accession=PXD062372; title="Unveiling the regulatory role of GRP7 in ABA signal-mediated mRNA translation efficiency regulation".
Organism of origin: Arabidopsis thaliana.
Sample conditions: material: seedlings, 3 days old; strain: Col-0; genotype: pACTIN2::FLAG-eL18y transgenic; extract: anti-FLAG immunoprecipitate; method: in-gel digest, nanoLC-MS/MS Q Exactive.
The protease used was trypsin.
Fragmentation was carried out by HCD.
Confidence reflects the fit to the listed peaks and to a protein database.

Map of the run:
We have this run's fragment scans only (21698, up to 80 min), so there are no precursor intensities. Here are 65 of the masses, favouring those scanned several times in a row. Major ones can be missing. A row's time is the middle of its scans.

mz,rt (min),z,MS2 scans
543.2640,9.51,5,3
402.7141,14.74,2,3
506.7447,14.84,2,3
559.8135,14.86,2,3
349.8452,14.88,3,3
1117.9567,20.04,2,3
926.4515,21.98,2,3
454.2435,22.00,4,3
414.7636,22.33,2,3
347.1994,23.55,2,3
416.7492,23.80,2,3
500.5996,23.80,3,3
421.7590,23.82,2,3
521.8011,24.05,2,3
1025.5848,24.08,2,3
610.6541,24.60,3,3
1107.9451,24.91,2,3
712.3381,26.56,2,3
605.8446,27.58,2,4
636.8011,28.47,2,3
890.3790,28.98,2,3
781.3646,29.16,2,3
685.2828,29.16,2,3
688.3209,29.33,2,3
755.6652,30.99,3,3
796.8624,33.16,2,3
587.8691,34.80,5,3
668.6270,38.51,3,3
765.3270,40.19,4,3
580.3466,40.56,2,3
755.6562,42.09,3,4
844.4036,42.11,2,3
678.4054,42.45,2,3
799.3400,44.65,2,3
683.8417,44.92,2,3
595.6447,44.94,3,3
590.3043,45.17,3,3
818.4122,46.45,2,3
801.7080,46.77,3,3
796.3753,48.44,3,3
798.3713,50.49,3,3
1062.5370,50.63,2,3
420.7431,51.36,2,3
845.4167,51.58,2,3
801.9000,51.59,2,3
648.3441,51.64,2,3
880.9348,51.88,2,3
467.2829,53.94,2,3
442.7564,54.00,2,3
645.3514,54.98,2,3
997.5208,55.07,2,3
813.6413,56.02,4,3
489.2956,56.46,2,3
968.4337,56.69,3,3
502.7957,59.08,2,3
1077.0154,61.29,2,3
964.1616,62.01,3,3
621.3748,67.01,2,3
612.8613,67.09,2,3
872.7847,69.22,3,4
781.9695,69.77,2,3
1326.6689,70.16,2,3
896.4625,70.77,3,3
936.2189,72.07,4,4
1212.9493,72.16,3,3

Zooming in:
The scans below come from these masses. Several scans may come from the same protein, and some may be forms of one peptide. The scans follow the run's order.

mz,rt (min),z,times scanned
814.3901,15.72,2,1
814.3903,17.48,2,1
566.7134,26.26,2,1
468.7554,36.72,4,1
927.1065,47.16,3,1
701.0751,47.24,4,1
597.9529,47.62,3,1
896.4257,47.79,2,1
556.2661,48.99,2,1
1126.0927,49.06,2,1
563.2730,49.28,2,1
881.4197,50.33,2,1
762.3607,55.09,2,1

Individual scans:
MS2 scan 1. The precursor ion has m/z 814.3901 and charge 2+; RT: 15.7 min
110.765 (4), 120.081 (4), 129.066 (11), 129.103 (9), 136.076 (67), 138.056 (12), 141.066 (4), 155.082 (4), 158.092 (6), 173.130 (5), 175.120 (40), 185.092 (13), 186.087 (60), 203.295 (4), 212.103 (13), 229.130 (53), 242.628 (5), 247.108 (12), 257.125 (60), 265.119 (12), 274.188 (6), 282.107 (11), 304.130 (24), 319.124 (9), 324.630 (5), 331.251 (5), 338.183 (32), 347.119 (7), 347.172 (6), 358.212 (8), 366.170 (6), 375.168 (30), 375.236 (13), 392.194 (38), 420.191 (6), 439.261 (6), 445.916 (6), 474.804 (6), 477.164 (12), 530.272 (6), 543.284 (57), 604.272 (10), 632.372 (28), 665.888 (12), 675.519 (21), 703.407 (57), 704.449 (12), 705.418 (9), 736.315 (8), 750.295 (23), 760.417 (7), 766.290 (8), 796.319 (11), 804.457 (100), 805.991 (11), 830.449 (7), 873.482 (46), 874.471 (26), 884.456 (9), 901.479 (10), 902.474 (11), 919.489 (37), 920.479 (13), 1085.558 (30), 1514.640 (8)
Rank 1: AGDAYTMNTASAVTVR
Probability correct: 0.90
From: a variant or close relative of Large ribosomal subunit protein eL43y (RPL37AC, Q8RXU5)
Fragment assignments: y(1) at 175.120; y(2) at 274.188; y(3) at 375.236; y(6) at 632.372; y(7) at 703.407; y(8) at 804.457; b(2) at 129.066; y(1)-NH3 at 158.092; y(3)-NH3 at 358.212; y(9)-NH3 at 901.479; immonium Y at 136.076; y(9)-NH3 isotope at 902.474

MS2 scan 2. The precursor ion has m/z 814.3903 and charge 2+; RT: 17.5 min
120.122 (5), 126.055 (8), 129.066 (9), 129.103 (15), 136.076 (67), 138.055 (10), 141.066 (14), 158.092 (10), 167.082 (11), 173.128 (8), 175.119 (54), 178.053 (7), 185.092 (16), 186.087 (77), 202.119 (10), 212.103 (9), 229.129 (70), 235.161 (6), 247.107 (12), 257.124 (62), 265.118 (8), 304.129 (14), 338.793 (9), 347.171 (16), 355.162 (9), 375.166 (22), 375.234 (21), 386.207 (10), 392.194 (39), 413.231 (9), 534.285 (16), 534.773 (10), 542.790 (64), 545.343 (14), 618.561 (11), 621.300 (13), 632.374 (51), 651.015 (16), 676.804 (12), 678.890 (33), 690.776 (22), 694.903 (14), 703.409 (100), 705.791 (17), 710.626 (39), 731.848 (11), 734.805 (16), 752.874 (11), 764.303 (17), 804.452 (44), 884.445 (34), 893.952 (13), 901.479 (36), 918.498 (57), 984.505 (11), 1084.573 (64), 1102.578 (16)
The same precursor as scan 1, but 2 min later. The peaks in common include scan 1's b(2), y(1), y(3), y(6), y(7) and y(8).
Rank 1: AGDAYTMNTASAVTVR
Probability correct: 0.99
From: a variant or close relative of Large ribosomal subunit protein eL43y (RPL37AC, Q8RXU5)
Fragment assignments: y(1) at 175.119; y(3) at 375.234; y(5) at 545.343; y(6) at 632.374; y(7) at 703.409; y(8) at 804.452; y(9) at 918.498; b(2) at 129.066; y(1)-NH3 at 158.092; y(9)-NH3 at 901.479; immonium Y at 136.076

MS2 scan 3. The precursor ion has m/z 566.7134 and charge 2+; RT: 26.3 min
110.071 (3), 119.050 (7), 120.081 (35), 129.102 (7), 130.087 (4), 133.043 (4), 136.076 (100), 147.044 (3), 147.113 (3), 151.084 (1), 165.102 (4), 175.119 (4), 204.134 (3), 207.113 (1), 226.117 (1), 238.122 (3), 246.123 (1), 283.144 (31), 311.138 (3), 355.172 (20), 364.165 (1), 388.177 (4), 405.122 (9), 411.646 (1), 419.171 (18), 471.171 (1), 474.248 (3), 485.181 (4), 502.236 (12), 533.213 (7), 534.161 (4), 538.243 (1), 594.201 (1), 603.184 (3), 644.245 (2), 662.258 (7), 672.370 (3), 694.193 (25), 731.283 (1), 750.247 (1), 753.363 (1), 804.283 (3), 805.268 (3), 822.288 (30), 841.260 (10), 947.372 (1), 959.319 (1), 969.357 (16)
Rank 1: YFC(+57.02)EFC(+57.02)GK, carrying a sodium ion in place of a proton (+21.982 Da) at an undetermined site
Probability correct: 0.90
From: Large ribosomal subunit protein eL43y (RPL37AC, Q8RXU5) (or a close relative)
Fragment assignments: y(1) at 147.113; y(2) at 204.134; y(3) at 364.165; y(5) at 662.258; y(6) at 822.288; y(6)(2+) at 411.646; y(7) at 969.357; y(7)(2+) at 485.181; b(2) at 311.138; b(3) at 471.171; y(1)-H2O at 129.102; y(1)-NH3 at 130.087; y(5)-H2O at 644.245; y(6)-H2O at 804.283; y(6)-NH3 at 805.268; a(2) at 283.144; immonium F at 120.081; immonium C(cam) at 133.043; immonium Y at 136.076

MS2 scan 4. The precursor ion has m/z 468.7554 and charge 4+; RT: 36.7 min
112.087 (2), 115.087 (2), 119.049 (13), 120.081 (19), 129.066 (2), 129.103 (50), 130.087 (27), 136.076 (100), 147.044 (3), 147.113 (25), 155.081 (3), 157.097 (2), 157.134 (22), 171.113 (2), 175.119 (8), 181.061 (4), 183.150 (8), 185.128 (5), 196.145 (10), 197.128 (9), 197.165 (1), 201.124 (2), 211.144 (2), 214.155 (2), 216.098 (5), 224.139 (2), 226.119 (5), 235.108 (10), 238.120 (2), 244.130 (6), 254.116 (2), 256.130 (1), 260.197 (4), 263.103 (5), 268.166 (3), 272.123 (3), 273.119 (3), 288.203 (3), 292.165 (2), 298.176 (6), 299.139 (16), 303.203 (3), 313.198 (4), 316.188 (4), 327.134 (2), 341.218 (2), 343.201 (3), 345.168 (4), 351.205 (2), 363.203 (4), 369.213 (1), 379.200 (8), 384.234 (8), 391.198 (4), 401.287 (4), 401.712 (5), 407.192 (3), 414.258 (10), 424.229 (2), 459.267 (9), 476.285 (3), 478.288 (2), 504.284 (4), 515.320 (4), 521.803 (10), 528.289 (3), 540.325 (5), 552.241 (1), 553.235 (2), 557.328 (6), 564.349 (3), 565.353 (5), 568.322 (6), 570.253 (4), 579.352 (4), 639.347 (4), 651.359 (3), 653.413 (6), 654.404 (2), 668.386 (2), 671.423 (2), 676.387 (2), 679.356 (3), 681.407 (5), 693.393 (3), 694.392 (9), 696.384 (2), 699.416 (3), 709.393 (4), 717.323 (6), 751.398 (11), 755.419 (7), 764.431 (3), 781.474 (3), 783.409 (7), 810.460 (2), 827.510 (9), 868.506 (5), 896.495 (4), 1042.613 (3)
Rank 1: YYKDFLSQGVRPSALK
Probability correct: 0.99
From: Beta-glucosidase 23 (BGLU23, Q9SR37)
Fragment assignments: y(1) at 147.113; y(2) at 260.197; y(5) at 515.320; y(6) at 671.423; y(8) at 827.510; y(8)(2+) at 414.258; y(9)(2+) at 478.288; y(10)(2+) at 521.803; y(13)(2+) at 709.393; b(2) at 327.134; b(4) at 570.253; b(5) at 717.323; y(1)-H2O at 129.103; y(1)-NH3 at 130.087; y(4)-NH3(2+) at 201.124; y(6)-H2O at 653.413; y(14)-H2O(2+) at 764.431; b(4)-H2O at 552.241; b(4)-NH3 at 553.235; b(6)-NH3(2+) at 407.192; a(2) at 299.139; int. GV at 157.097; int. AL-CO at 157.134; int. AL at 185.128; int. SQ at 216.098; int. DF-CO at 235.108; int. PSA-H2O at 238.120; int. KD at 244.130; int. PSA at 256.130; int. DF at 263.103; int. SQG at 273.119; int. YK at 292.165; int. GVR at 313.198; int. PSAL at 369.213; int. KDF at 391.198; int. KDFL at 504.284; immonium R-NH3 at 112.087; immonium F at 120.081; immonium Y at 136.076

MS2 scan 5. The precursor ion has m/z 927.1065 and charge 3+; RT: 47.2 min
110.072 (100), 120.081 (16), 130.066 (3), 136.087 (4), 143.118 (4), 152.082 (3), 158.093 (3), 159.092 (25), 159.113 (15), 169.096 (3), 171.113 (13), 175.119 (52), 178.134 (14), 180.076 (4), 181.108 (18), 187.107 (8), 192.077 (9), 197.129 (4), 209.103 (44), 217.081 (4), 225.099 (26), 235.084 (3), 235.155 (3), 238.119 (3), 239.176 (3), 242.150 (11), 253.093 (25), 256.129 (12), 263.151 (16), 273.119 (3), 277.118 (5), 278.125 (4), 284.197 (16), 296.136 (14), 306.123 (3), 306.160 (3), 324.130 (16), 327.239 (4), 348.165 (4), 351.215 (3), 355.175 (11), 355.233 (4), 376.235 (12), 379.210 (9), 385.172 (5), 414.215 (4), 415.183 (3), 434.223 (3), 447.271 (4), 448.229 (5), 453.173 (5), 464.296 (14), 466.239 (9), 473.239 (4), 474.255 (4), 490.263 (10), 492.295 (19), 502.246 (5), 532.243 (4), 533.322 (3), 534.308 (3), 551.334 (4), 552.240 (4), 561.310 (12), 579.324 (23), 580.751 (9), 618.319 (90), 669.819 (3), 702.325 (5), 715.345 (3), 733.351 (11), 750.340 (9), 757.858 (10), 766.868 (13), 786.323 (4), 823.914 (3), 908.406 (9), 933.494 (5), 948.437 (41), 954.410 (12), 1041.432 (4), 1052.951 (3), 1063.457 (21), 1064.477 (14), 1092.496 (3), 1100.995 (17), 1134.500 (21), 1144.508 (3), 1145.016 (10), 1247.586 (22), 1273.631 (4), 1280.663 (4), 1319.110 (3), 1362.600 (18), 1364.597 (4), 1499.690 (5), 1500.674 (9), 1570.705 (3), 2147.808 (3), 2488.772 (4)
Rank 1: IGIAHSPAWFEAHDLADSQDGASIDR
Probability correct: 0.99
From: Beta-glucosidase 23 (BGLU23, Q9SR37)
Fragment assignments: y(1) at 175.119; y(4) at 490.263; y(6) at 618.319; y(7) at 733.351; y(9) at 948.437; y(10) at 1063.457; y(10)(2+) at 532.243; y(11) at 1134.500; y(12) at 1247.586; y(13) at 1362.600; y(14) at 1499.690; y(14)(2+) at 750.340; y(15) at 1570.705; y(20)(2+) at 1100.995; y(21)(2+) at 1144.508; b(2) at 171.113; b(3) at 284.197; b(4) at 355.233; b(5) at 492.295; b(6) at 579.324; b(9) at 933.494; b(14)(2+) at 766.868; y(1)-NH3 at 158.093; y(2)-NH3 at 273.119; y(4)-NH3 at 473.239; y(7)-H2O at 715.345; y(20)-NH3(2+) at 1092.496; b(14)-H2O(2+) at 757.858; a(2) at 143.118; a(4) at 327.239; a(5) at 464.296; int. PA at 169.096; int. AH-CO at 181.108; int. AH at 209.103; int. HS at 225.099; int. SPA-H2O at 238.119; int. GIA at 242.150; int. HD at 253.093; int. SPA at 256.129; int. FE at 277.118; int. AHS-H2O at 278.125; int. AHS at 296.136; int. AHD at 324.130; int. PAW at 355.175; int. GIAH at 379.210; int. DLAD at 415.183; int. EAHD at 453.173; int. PAWF at 502.246; int. PAWFEA at 702.325; immonium H at 110.072; immonium F at 120.081; immonium W at 159.092

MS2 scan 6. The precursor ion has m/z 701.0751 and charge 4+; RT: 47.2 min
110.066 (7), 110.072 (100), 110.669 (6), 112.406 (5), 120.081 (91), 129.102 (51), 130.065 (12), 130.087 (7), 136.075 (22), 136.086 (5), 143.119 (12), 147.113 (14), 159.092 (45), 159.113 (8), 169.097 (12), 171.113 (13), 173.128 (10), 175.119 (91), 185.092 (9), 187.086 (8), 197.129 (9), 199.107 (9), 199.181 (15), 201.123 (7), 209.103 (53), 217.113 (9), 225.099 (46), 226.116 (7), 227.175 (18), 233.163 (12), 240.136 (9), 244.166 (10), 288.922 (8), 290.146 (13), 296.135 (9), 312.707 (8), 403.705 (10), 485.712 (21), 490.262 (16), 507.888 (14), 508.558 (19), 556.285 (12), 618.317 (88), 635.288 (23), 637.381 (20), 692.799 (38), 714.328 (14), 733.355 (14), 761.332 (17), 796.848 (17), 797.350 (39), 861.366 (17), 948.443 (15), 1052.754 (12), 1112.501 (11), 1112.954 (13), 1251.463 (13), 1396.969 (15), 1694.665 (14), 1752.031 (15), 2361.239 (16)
Rank 1: IGIAHSPAWFEAHDLADSQDGASIDR plus a sodium ion in place of a proton (+21.982 Da), site not determined
Probability correct: 0.40
From: Beta-glucosidase 23 (BGLU23, Q9SR37), if the peptide is right
Fragment assignments: y(1) at 175.119; y(2) at 290.146; y(4) at 490.262; y(6) at 618.317; y(7) at 733.355; y(9) at 948.443; y(12)(2+) at 635.288; y(13)(2+) at 692.799; y(14)(2+) at 761.332; y(14)(3+) at 507.888; y(15)(2+) at 796.848; y(16)(2+) at 861.366; b(2) at 171.113; b(21)-NH3(2+) at 1112.501; a(2) at 143.119; int. PA at 169.097; int. SI-CO at 173.128; int. SP at 185.092; int. SI at 201.123; int. AH at 209.103; int. HS at 225.099; int. AHS at 296.135; immonium H at 110.072; immonium F at 120.081; immonium W at 159.092

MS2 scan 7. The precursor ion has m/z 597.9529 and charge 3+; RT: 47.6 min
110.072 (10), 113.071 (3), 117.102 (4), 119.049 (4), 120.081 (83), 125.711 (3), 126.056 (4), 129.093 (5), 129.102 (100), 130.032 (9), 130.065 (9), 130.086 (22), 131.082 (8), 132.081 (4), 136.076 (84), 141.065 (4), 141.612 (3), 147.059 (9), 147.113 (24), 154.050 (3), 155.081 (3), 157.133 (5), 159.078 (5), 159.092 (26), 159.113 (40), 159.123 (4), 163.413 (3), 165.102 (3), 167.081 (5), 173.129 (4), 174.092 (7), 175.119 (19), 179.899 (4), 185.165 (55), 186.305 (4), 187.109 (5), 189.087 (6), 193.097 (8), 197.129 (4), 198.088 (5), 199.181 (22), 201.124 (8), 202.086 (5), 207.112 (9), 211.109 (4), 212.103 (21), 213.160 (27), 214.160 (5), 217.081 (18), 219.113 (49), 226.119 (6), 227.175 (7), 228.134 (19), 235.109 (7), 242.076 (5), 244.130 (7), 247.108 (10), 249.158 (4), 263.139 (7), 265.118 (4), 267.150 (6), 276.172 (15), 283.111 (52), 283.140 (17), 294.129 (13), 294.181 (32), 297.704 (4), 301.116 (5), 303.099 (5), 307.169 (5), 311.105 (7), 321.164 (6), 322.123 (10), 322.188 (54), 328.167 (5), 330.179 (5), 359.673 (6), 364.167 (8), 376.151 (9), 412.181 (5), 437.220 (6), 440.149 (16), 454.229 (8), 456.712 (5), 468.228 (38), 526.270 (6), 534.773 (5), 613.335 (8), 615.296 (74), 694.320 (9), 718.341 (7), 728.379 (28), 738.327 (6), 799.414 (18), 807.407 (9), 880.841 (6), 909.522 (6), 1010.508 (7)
Rank 1: M(+15.99)YEVKDPNAIFC(+71.04)FK
Probability correct: 0.90
From: Small ribosomal subunit protein eS24y (RPS24B, Q8LC83)
Fragment assignments: y(1) at 147.113; y(2) at 294.181; y(3) at 468.228; y(4) at 615.296; y(5) at 728.379; y(6) at 799.414; y(8) at 1010.508; b(2) at 311.105; b(3) at 440.149; y(1)-H2O at 129.102; y(1)-NH3 at 130.086; y(2)-H2O at 276.172; b(2)-CH4SO at 247.108; b(3)-CH4SO at 376.151; b(6)-CH4SO at 718.341; a(2) at 283.111; int. PNA at 283.140; immonium F at 120.081; immonium Y at 136.076

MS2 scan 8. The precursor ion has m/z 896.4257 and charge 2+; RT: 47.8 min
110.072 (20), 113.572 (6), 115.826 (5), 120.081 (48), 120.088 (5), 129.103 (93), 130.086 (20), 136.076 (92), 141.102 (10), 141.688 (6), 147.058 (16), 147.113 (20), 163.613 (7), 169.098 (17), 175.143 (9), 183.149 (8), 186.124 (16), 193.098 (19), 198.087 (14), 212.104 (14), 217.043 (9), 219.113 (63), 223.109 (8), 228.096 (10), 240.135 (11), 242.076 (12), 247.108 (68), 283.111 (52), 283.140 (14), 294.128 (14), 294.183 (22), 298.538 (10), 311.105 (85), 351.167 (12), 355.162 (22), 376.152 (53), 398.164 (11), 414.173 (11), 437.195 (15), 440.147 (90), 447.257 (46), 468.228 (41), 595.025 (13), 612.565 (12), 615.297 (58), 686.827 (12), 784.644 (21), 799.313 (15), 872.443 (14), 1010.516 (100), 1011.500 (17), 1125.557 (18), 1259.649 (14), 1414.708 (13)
The same neutral mass as scan 7, at another charge and at about the same time. Shared peaks include scan 7's b(2), b(3), y(1), y(2), y(3), y(4) and y(8).
Rank 1: M(+15.99)YEVKDPNAIFC(+71.04)FK
Probability correct: 0.90
From: Small ribosomal subunit protein eS24y (RPS24B, Q8LC83)
Fragment assignments: y(1) at 147.113; y(2) at 294.183; y(3) at 468.228; y(4) at 615.297; y(8) at 1010.516; y(9) at 1125.557; b(2) at 311.105; b(3) at 440.147; y(1)-H2O at 129.103; y(1)-NH3 at 130.086; b(2)-CH4SO at 247.108; b(3)-CH4SO at 376.152; a(2) at 283.111; int. PN at 212.104; int. PNA at 283.140; immonium F at 120.081; immonium Y at 136.076

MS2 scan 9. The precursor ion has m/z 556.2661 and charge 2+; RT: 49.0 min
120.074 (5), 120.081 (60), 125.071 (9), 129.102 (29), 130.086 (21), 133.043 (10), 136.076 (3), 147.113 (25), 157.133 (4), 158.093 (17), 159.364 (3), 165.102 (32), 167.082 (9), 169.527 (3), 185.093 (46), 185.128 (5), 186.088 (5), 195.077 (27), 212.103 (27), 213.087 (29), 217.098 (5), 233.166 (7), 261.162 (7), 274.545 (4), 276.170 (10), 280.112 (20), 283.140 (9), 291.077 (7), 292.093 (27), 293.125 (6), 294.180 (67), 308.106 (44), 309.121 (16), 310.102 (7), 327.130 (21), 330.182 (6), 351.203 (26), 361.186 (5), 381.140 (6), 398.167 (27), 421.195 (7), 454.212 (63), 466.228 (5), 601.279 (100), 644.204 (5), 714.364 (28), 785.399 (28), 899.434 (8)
Rank 1: DPNAIFC(+57.02)FK
Probability correct: 0.99
From: Small ribosomal subunit protein eS24y (RPS24B, Q8LC83)
Fragment assignments: y(1) at 147.113; y(2) at 294.180; y(3) at 454.212; y(4) at 601.279; y(5) at 714.364; y(6) at 785.399; b(2) at 213.087; b(3) at 327.130; b(4) at 398.167; y(1)-H2O at 129.102; y(1)-NH3 at 130.086; y(2)-H2O at 276.170; b(2)-H2O at 195.077; b(3)-H2O at 309.121; b(3)-NH3 at 310.102; b(4)-NH3 at 381.140; a(2) at 185.093; int. AI-CO at 157.133; int. NA-CO at 158.093; int. AI at 185.128; int. NA at 186.088; int. PN at 212.103; int. IF-CO at 233.166; int. IF at 261.162; int. FC(+57.02)-CO at 280.112; int. PNA at 283.140; int. FC(+57.02) at 308.106; immonium F at 120.081; immonium C(cam) at 133.043

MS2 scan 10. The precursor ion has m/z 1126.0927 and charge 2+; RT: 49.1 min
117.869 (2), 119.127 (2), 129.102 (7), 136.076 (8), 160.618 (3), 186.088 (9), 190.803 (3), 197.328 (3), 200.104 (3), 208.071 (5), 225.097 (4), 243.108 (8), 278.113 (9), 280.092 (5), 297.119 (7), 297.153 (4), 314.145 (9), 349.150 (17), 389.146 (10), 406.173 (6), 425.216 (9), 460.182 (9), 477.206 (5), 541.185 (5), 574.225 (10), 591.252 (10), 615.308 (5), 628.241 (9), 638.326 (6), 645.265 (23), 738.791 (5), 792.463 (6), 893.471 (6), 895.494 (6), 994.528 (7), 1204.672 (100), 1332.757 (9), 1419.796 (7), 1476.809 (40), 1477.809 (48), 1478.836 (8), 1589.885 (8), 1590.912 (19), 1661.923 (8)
Rank 1: NAQNYAIGSKPLTAALNVYSR
Probability correct: 0.90
Other possibilities: NAQYNAIGSKPLTAALNVYSR [0.05]
The order of two neighbouring residues is in doubt.
From: Beta-glucosidase 23 (BGLU23, Q9SR37)
Fragment assignments (best match): y(3) at 425.216; y(5) at 638.326; y(8) at 893.471; y(9) at 994.528; y(11) at 1204.672; y(12) at 1332.757; y(13) at 1419.796; y(14) at 1476.809; y(15) at 1589.885; b(2) at 186.088; b(3) at 314.145; b(5) at 591.252; b(3)-NH3 at 297.119; b(5)-NH3 at 574.225; b(6)-NH3 at 645.265; int. AQ at 200.104; int. QN at 243.108; int. NY at 278.113; int. NYA at 349.150; int. QNY at 406.173; int. AQNY at 477.206; immonium Y at 136.076; y(14) isotope at 1477.809

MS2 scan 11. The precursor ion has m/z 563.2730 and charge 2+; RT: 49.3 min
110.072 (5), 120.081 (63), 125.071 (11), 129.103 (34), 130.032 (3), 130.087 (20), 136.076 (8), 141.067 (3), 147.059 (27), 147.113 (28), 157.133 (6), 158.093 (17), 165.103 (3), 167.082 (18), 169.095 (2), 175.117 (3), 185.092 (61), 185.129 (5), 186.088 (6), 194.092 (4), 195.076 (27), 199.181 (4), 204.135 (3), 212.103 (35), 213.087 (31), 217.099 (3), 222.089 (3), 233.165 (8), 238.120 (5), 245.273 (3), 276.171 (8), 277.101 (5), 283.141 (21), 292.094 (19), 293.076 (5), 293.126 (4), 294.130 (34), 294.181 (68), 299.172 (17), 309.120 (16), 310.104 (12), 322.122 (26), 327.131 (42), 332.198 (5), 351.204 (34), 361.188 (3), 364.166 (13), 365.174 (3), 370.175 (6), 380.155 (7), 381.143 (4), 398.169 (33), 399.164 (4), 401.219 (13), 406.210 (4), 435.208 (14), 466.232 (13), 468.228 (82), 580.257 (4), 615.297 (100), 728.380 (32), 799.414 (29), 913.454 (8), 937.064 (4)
Compared with scan 9, this peptide measures about 14.01 Da heavier. Recurring here: that scan's b(2), b(3), b(4), y(1) and y(2). Moved by the same mass: that scan's y(3) to 468.228, y(4) to 615.297, y(5) to 728.380, y(6) to 799.414.
Rank 1: DPNAIFC(+71.04)FK
Probability correct: 0.90
From: Small ribosomal subunit protein eS24y (RPS24B, Q8LC83)
Fragment assignments: y(1) at 147.113; y(2) at 294.181; y(3) at 468.228; y(4) at 615.297; y(5) at 728.380; y(6) at 799.414; y(7) at 913.454; b(2) at 213.087; b(3) at 327.131; b(4) at 398.169; y(1)-H2O at 129.103; y(1)-NH3 at 130.087; y(2)-H2O at 276.171; b(2)-H2O at 195.076; b(3)-H2O at 309.120; b(3)-NH3 at 310.104; b(4)-H2O at 380.155; b(4)-NH3 at 381.143; a(2) at 185.092; a(4) at 370.175; int. AI-CO at 157.133; int. NA-CO at 158.093; int. AI at 185.129; int. NA at 186.088; int. PN at 212.103; int. PNA at 283.141; int. NAI at 299.172; int. FC(+71.04) at 322.122; int. AIF at 332.198; int. IFC(+71.04) at 435.208; immonium F at 120.081

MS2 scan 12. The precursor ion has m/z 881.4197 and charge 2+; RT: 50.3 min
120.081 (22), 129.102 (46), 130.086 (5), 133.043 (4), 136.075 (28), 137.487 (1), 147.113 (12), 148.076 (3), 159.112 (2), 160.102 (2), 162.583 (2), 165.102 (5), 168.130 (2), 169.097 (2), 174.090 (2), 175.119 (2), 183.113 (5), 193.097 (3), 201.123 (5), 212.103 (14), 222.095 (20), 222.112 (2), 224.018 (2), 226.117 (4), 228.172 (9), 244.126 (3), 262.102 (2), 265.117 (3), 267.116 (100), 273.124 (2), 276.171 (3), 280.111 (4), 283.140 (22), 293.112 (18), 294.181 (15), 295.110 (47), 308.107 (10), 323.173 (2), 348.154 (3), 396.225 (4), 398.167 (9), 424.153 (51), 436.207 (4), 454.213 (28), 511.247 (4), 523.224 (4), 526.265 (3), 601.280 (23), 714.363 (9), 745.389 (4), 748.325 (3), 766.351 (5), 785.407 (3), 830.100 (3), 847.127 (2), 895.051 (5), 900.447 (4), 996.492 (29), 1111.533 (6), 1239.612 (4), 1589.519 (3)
Compared with scan 9, the neutral mass is about 650.31 Da heavier. The peaks in common include that scan's y(1), y(2), y(3), y(4), y(5) and y(6).
Rank 1: MYEVKDPNAIFC(+57.02)FK
Probability correct: 0.99
From: Small ribosomal subunit protein eS24y (RPS24B, Q8LC83)
Fragment assignments: y(1) at 147.113; y(2) at 294.181; y(3) at 454.213; y(4) at 601.280; y(5) at 714.363; y(6) at 785.407; y(8) at 996.492; y(9) at 1111.533; y(10) at 1239.612; b(2) at 295.110; b(3) at 424.153; b(4) at 523.224; b(6) at 766.351; y(1)-H2O at 129.102; y(1)-NH3 at 130.086; y(2)-H2O at 276.171; b(6)-H2O at 748.325; a(2) at 267.116; int. PN at 212.103; int. VK at 228.172; int. YE-CO at 265.117; int. FC(+57.02)-CO at 280.111; int. PNA at 283.140; int. YE at 293.112; int. FC(+57.02) at 308.107; int. PNAI at 396.225; int. DPNA at 398.167; immonium F at 120.081; immonium C(cam) at 133.043; immonium Y at 136.075

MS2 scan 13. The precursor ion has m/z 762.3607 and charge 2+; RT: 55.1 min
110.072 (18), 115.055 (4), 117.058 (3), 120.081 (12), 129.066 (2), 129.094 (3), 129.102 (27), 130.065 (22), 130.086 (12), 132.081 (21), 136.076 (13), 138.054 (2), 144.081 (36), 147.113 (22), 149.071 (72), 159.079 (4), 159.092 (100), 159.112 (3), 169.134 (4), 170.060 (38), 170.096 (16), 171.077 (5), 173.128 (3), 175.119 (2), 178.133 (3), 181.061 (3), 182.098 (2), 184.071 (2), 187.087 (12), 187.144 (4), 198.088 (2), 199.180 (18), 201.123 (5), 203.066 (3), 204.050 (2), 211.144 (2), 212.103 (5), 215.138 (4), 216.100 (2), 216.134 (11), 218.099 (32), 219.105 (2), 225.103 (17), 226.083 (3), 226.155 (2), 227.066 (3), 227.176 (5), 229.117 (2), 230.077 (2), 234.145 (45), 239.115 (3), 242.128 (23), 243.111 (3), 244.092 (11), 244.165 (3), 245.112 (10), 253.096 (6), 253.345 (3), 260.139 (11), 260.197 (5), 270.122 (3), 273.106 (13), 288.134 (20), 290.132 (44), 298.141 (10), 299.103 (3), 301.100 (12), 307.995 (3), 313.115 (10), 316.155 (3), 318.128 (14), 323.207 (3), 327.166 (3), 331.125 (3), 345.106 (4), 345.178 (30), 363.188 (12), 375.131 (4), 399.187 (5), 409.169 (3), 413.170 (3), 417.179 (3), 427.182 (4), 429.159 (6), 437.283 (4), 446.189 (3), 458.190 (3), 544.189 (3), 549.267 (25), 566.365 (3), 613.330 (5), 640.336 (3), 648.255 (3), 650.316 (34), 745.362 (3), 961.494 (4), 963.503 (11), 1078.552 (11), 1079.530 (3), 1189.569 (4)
Rank 1: WMQDSLITWESK
Probability correct: 0.99
From: Beta-glucosidase 23 (BGLU23, Q9SR37)
Fragment assignments: y(1) at 147.113; y(2) at 234.145; y(3) at 363.188; y(4) at 549.267; y(5) at 650.316; y(8) at 963.503; y(9) at 1078.552; b(2) at 318.128; b(3) at 446.189; b(5) at 648.255; y(1)-H2O at 129.102; y(1)-NH3 at 130.086; y(2)-H2O at 216.134; y(3)-H2O at 345.178; y(10)-NH3 at 1189.569; b(3)-NH3 at 429.159; b(4)-NH3 at 544.189; a(2) at 290.132; int. QDS-H2O at 313.115; int. QDS at 331.125; int. TWE at 417.179; immonium W at 159.092

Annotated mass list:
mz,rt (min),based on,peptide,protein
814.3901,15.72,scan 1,AGDAYTMNTASAVTVR,a variant or close relative of RPL37AC
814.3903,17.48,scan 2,AGDAYTMNTASAVTVR,a variant or close relative of RPL37AC
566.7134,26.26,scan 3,YFC(+57.02)EFC(+57.02)GK with a sodium ion in place of a proton (+21.982 Da); the site is not settled,RPL37AC (or a close relative)
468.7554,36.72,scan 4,YYKDFLSQGVRPSALK,BGLU23
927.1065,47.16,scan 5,IGIAHSPAWFEAHDLADSQDGASIDR,BGLU23
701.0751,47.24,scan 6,"IGIAHSPAWFEAHDLADSQDGASIDR and a sodium ion in place of a proton (+21.982 Da), position not fixed by the fragments (only a guess)","BGLU23, if the peptide is right"
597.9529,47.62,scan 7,M(+15.99)YEVKDPNAIFC(+71.04)FK,RPS24B
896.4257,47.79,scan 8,M(+15.99)YEVKDPNAIFC(+71.04)FK,RPS24B
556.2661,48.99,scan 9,DPNAIFC(+57.02)FK,RPS24B
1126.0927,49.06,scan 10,NAQNYAIGSKPLTAALNVYSR,BGLU23
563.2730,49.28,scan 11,DPNAIFC(+71.04)FK,RPS24B
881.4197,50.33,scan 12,MYEVKDPNAIFC(+57.02)FK,RPS24B
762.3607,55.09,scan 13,WMQDSLITWESK,BGLU23

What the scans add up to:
- Scans 1, 2 and 3: 2 peptides of Large ribosomal subunit protein eL43y (RPL37AC, Q8RXU5) or of its close relatives.
- Scans 4, 5, 10 and 13: 4 peptides of Beta-glucosidase 23 (BGLU23, Q9SR37). These scans cover residues 268-293, 364-396 and 505-520 of its 524 residues. Scan 6 may belong here too.
- Scans 7, 8, 9, 11 and 12: 2 peptides of Small ribosomal subunit protein eS24y (RPS24B, Q8LC83). These scans cover residues 48-61 of its 133 residues.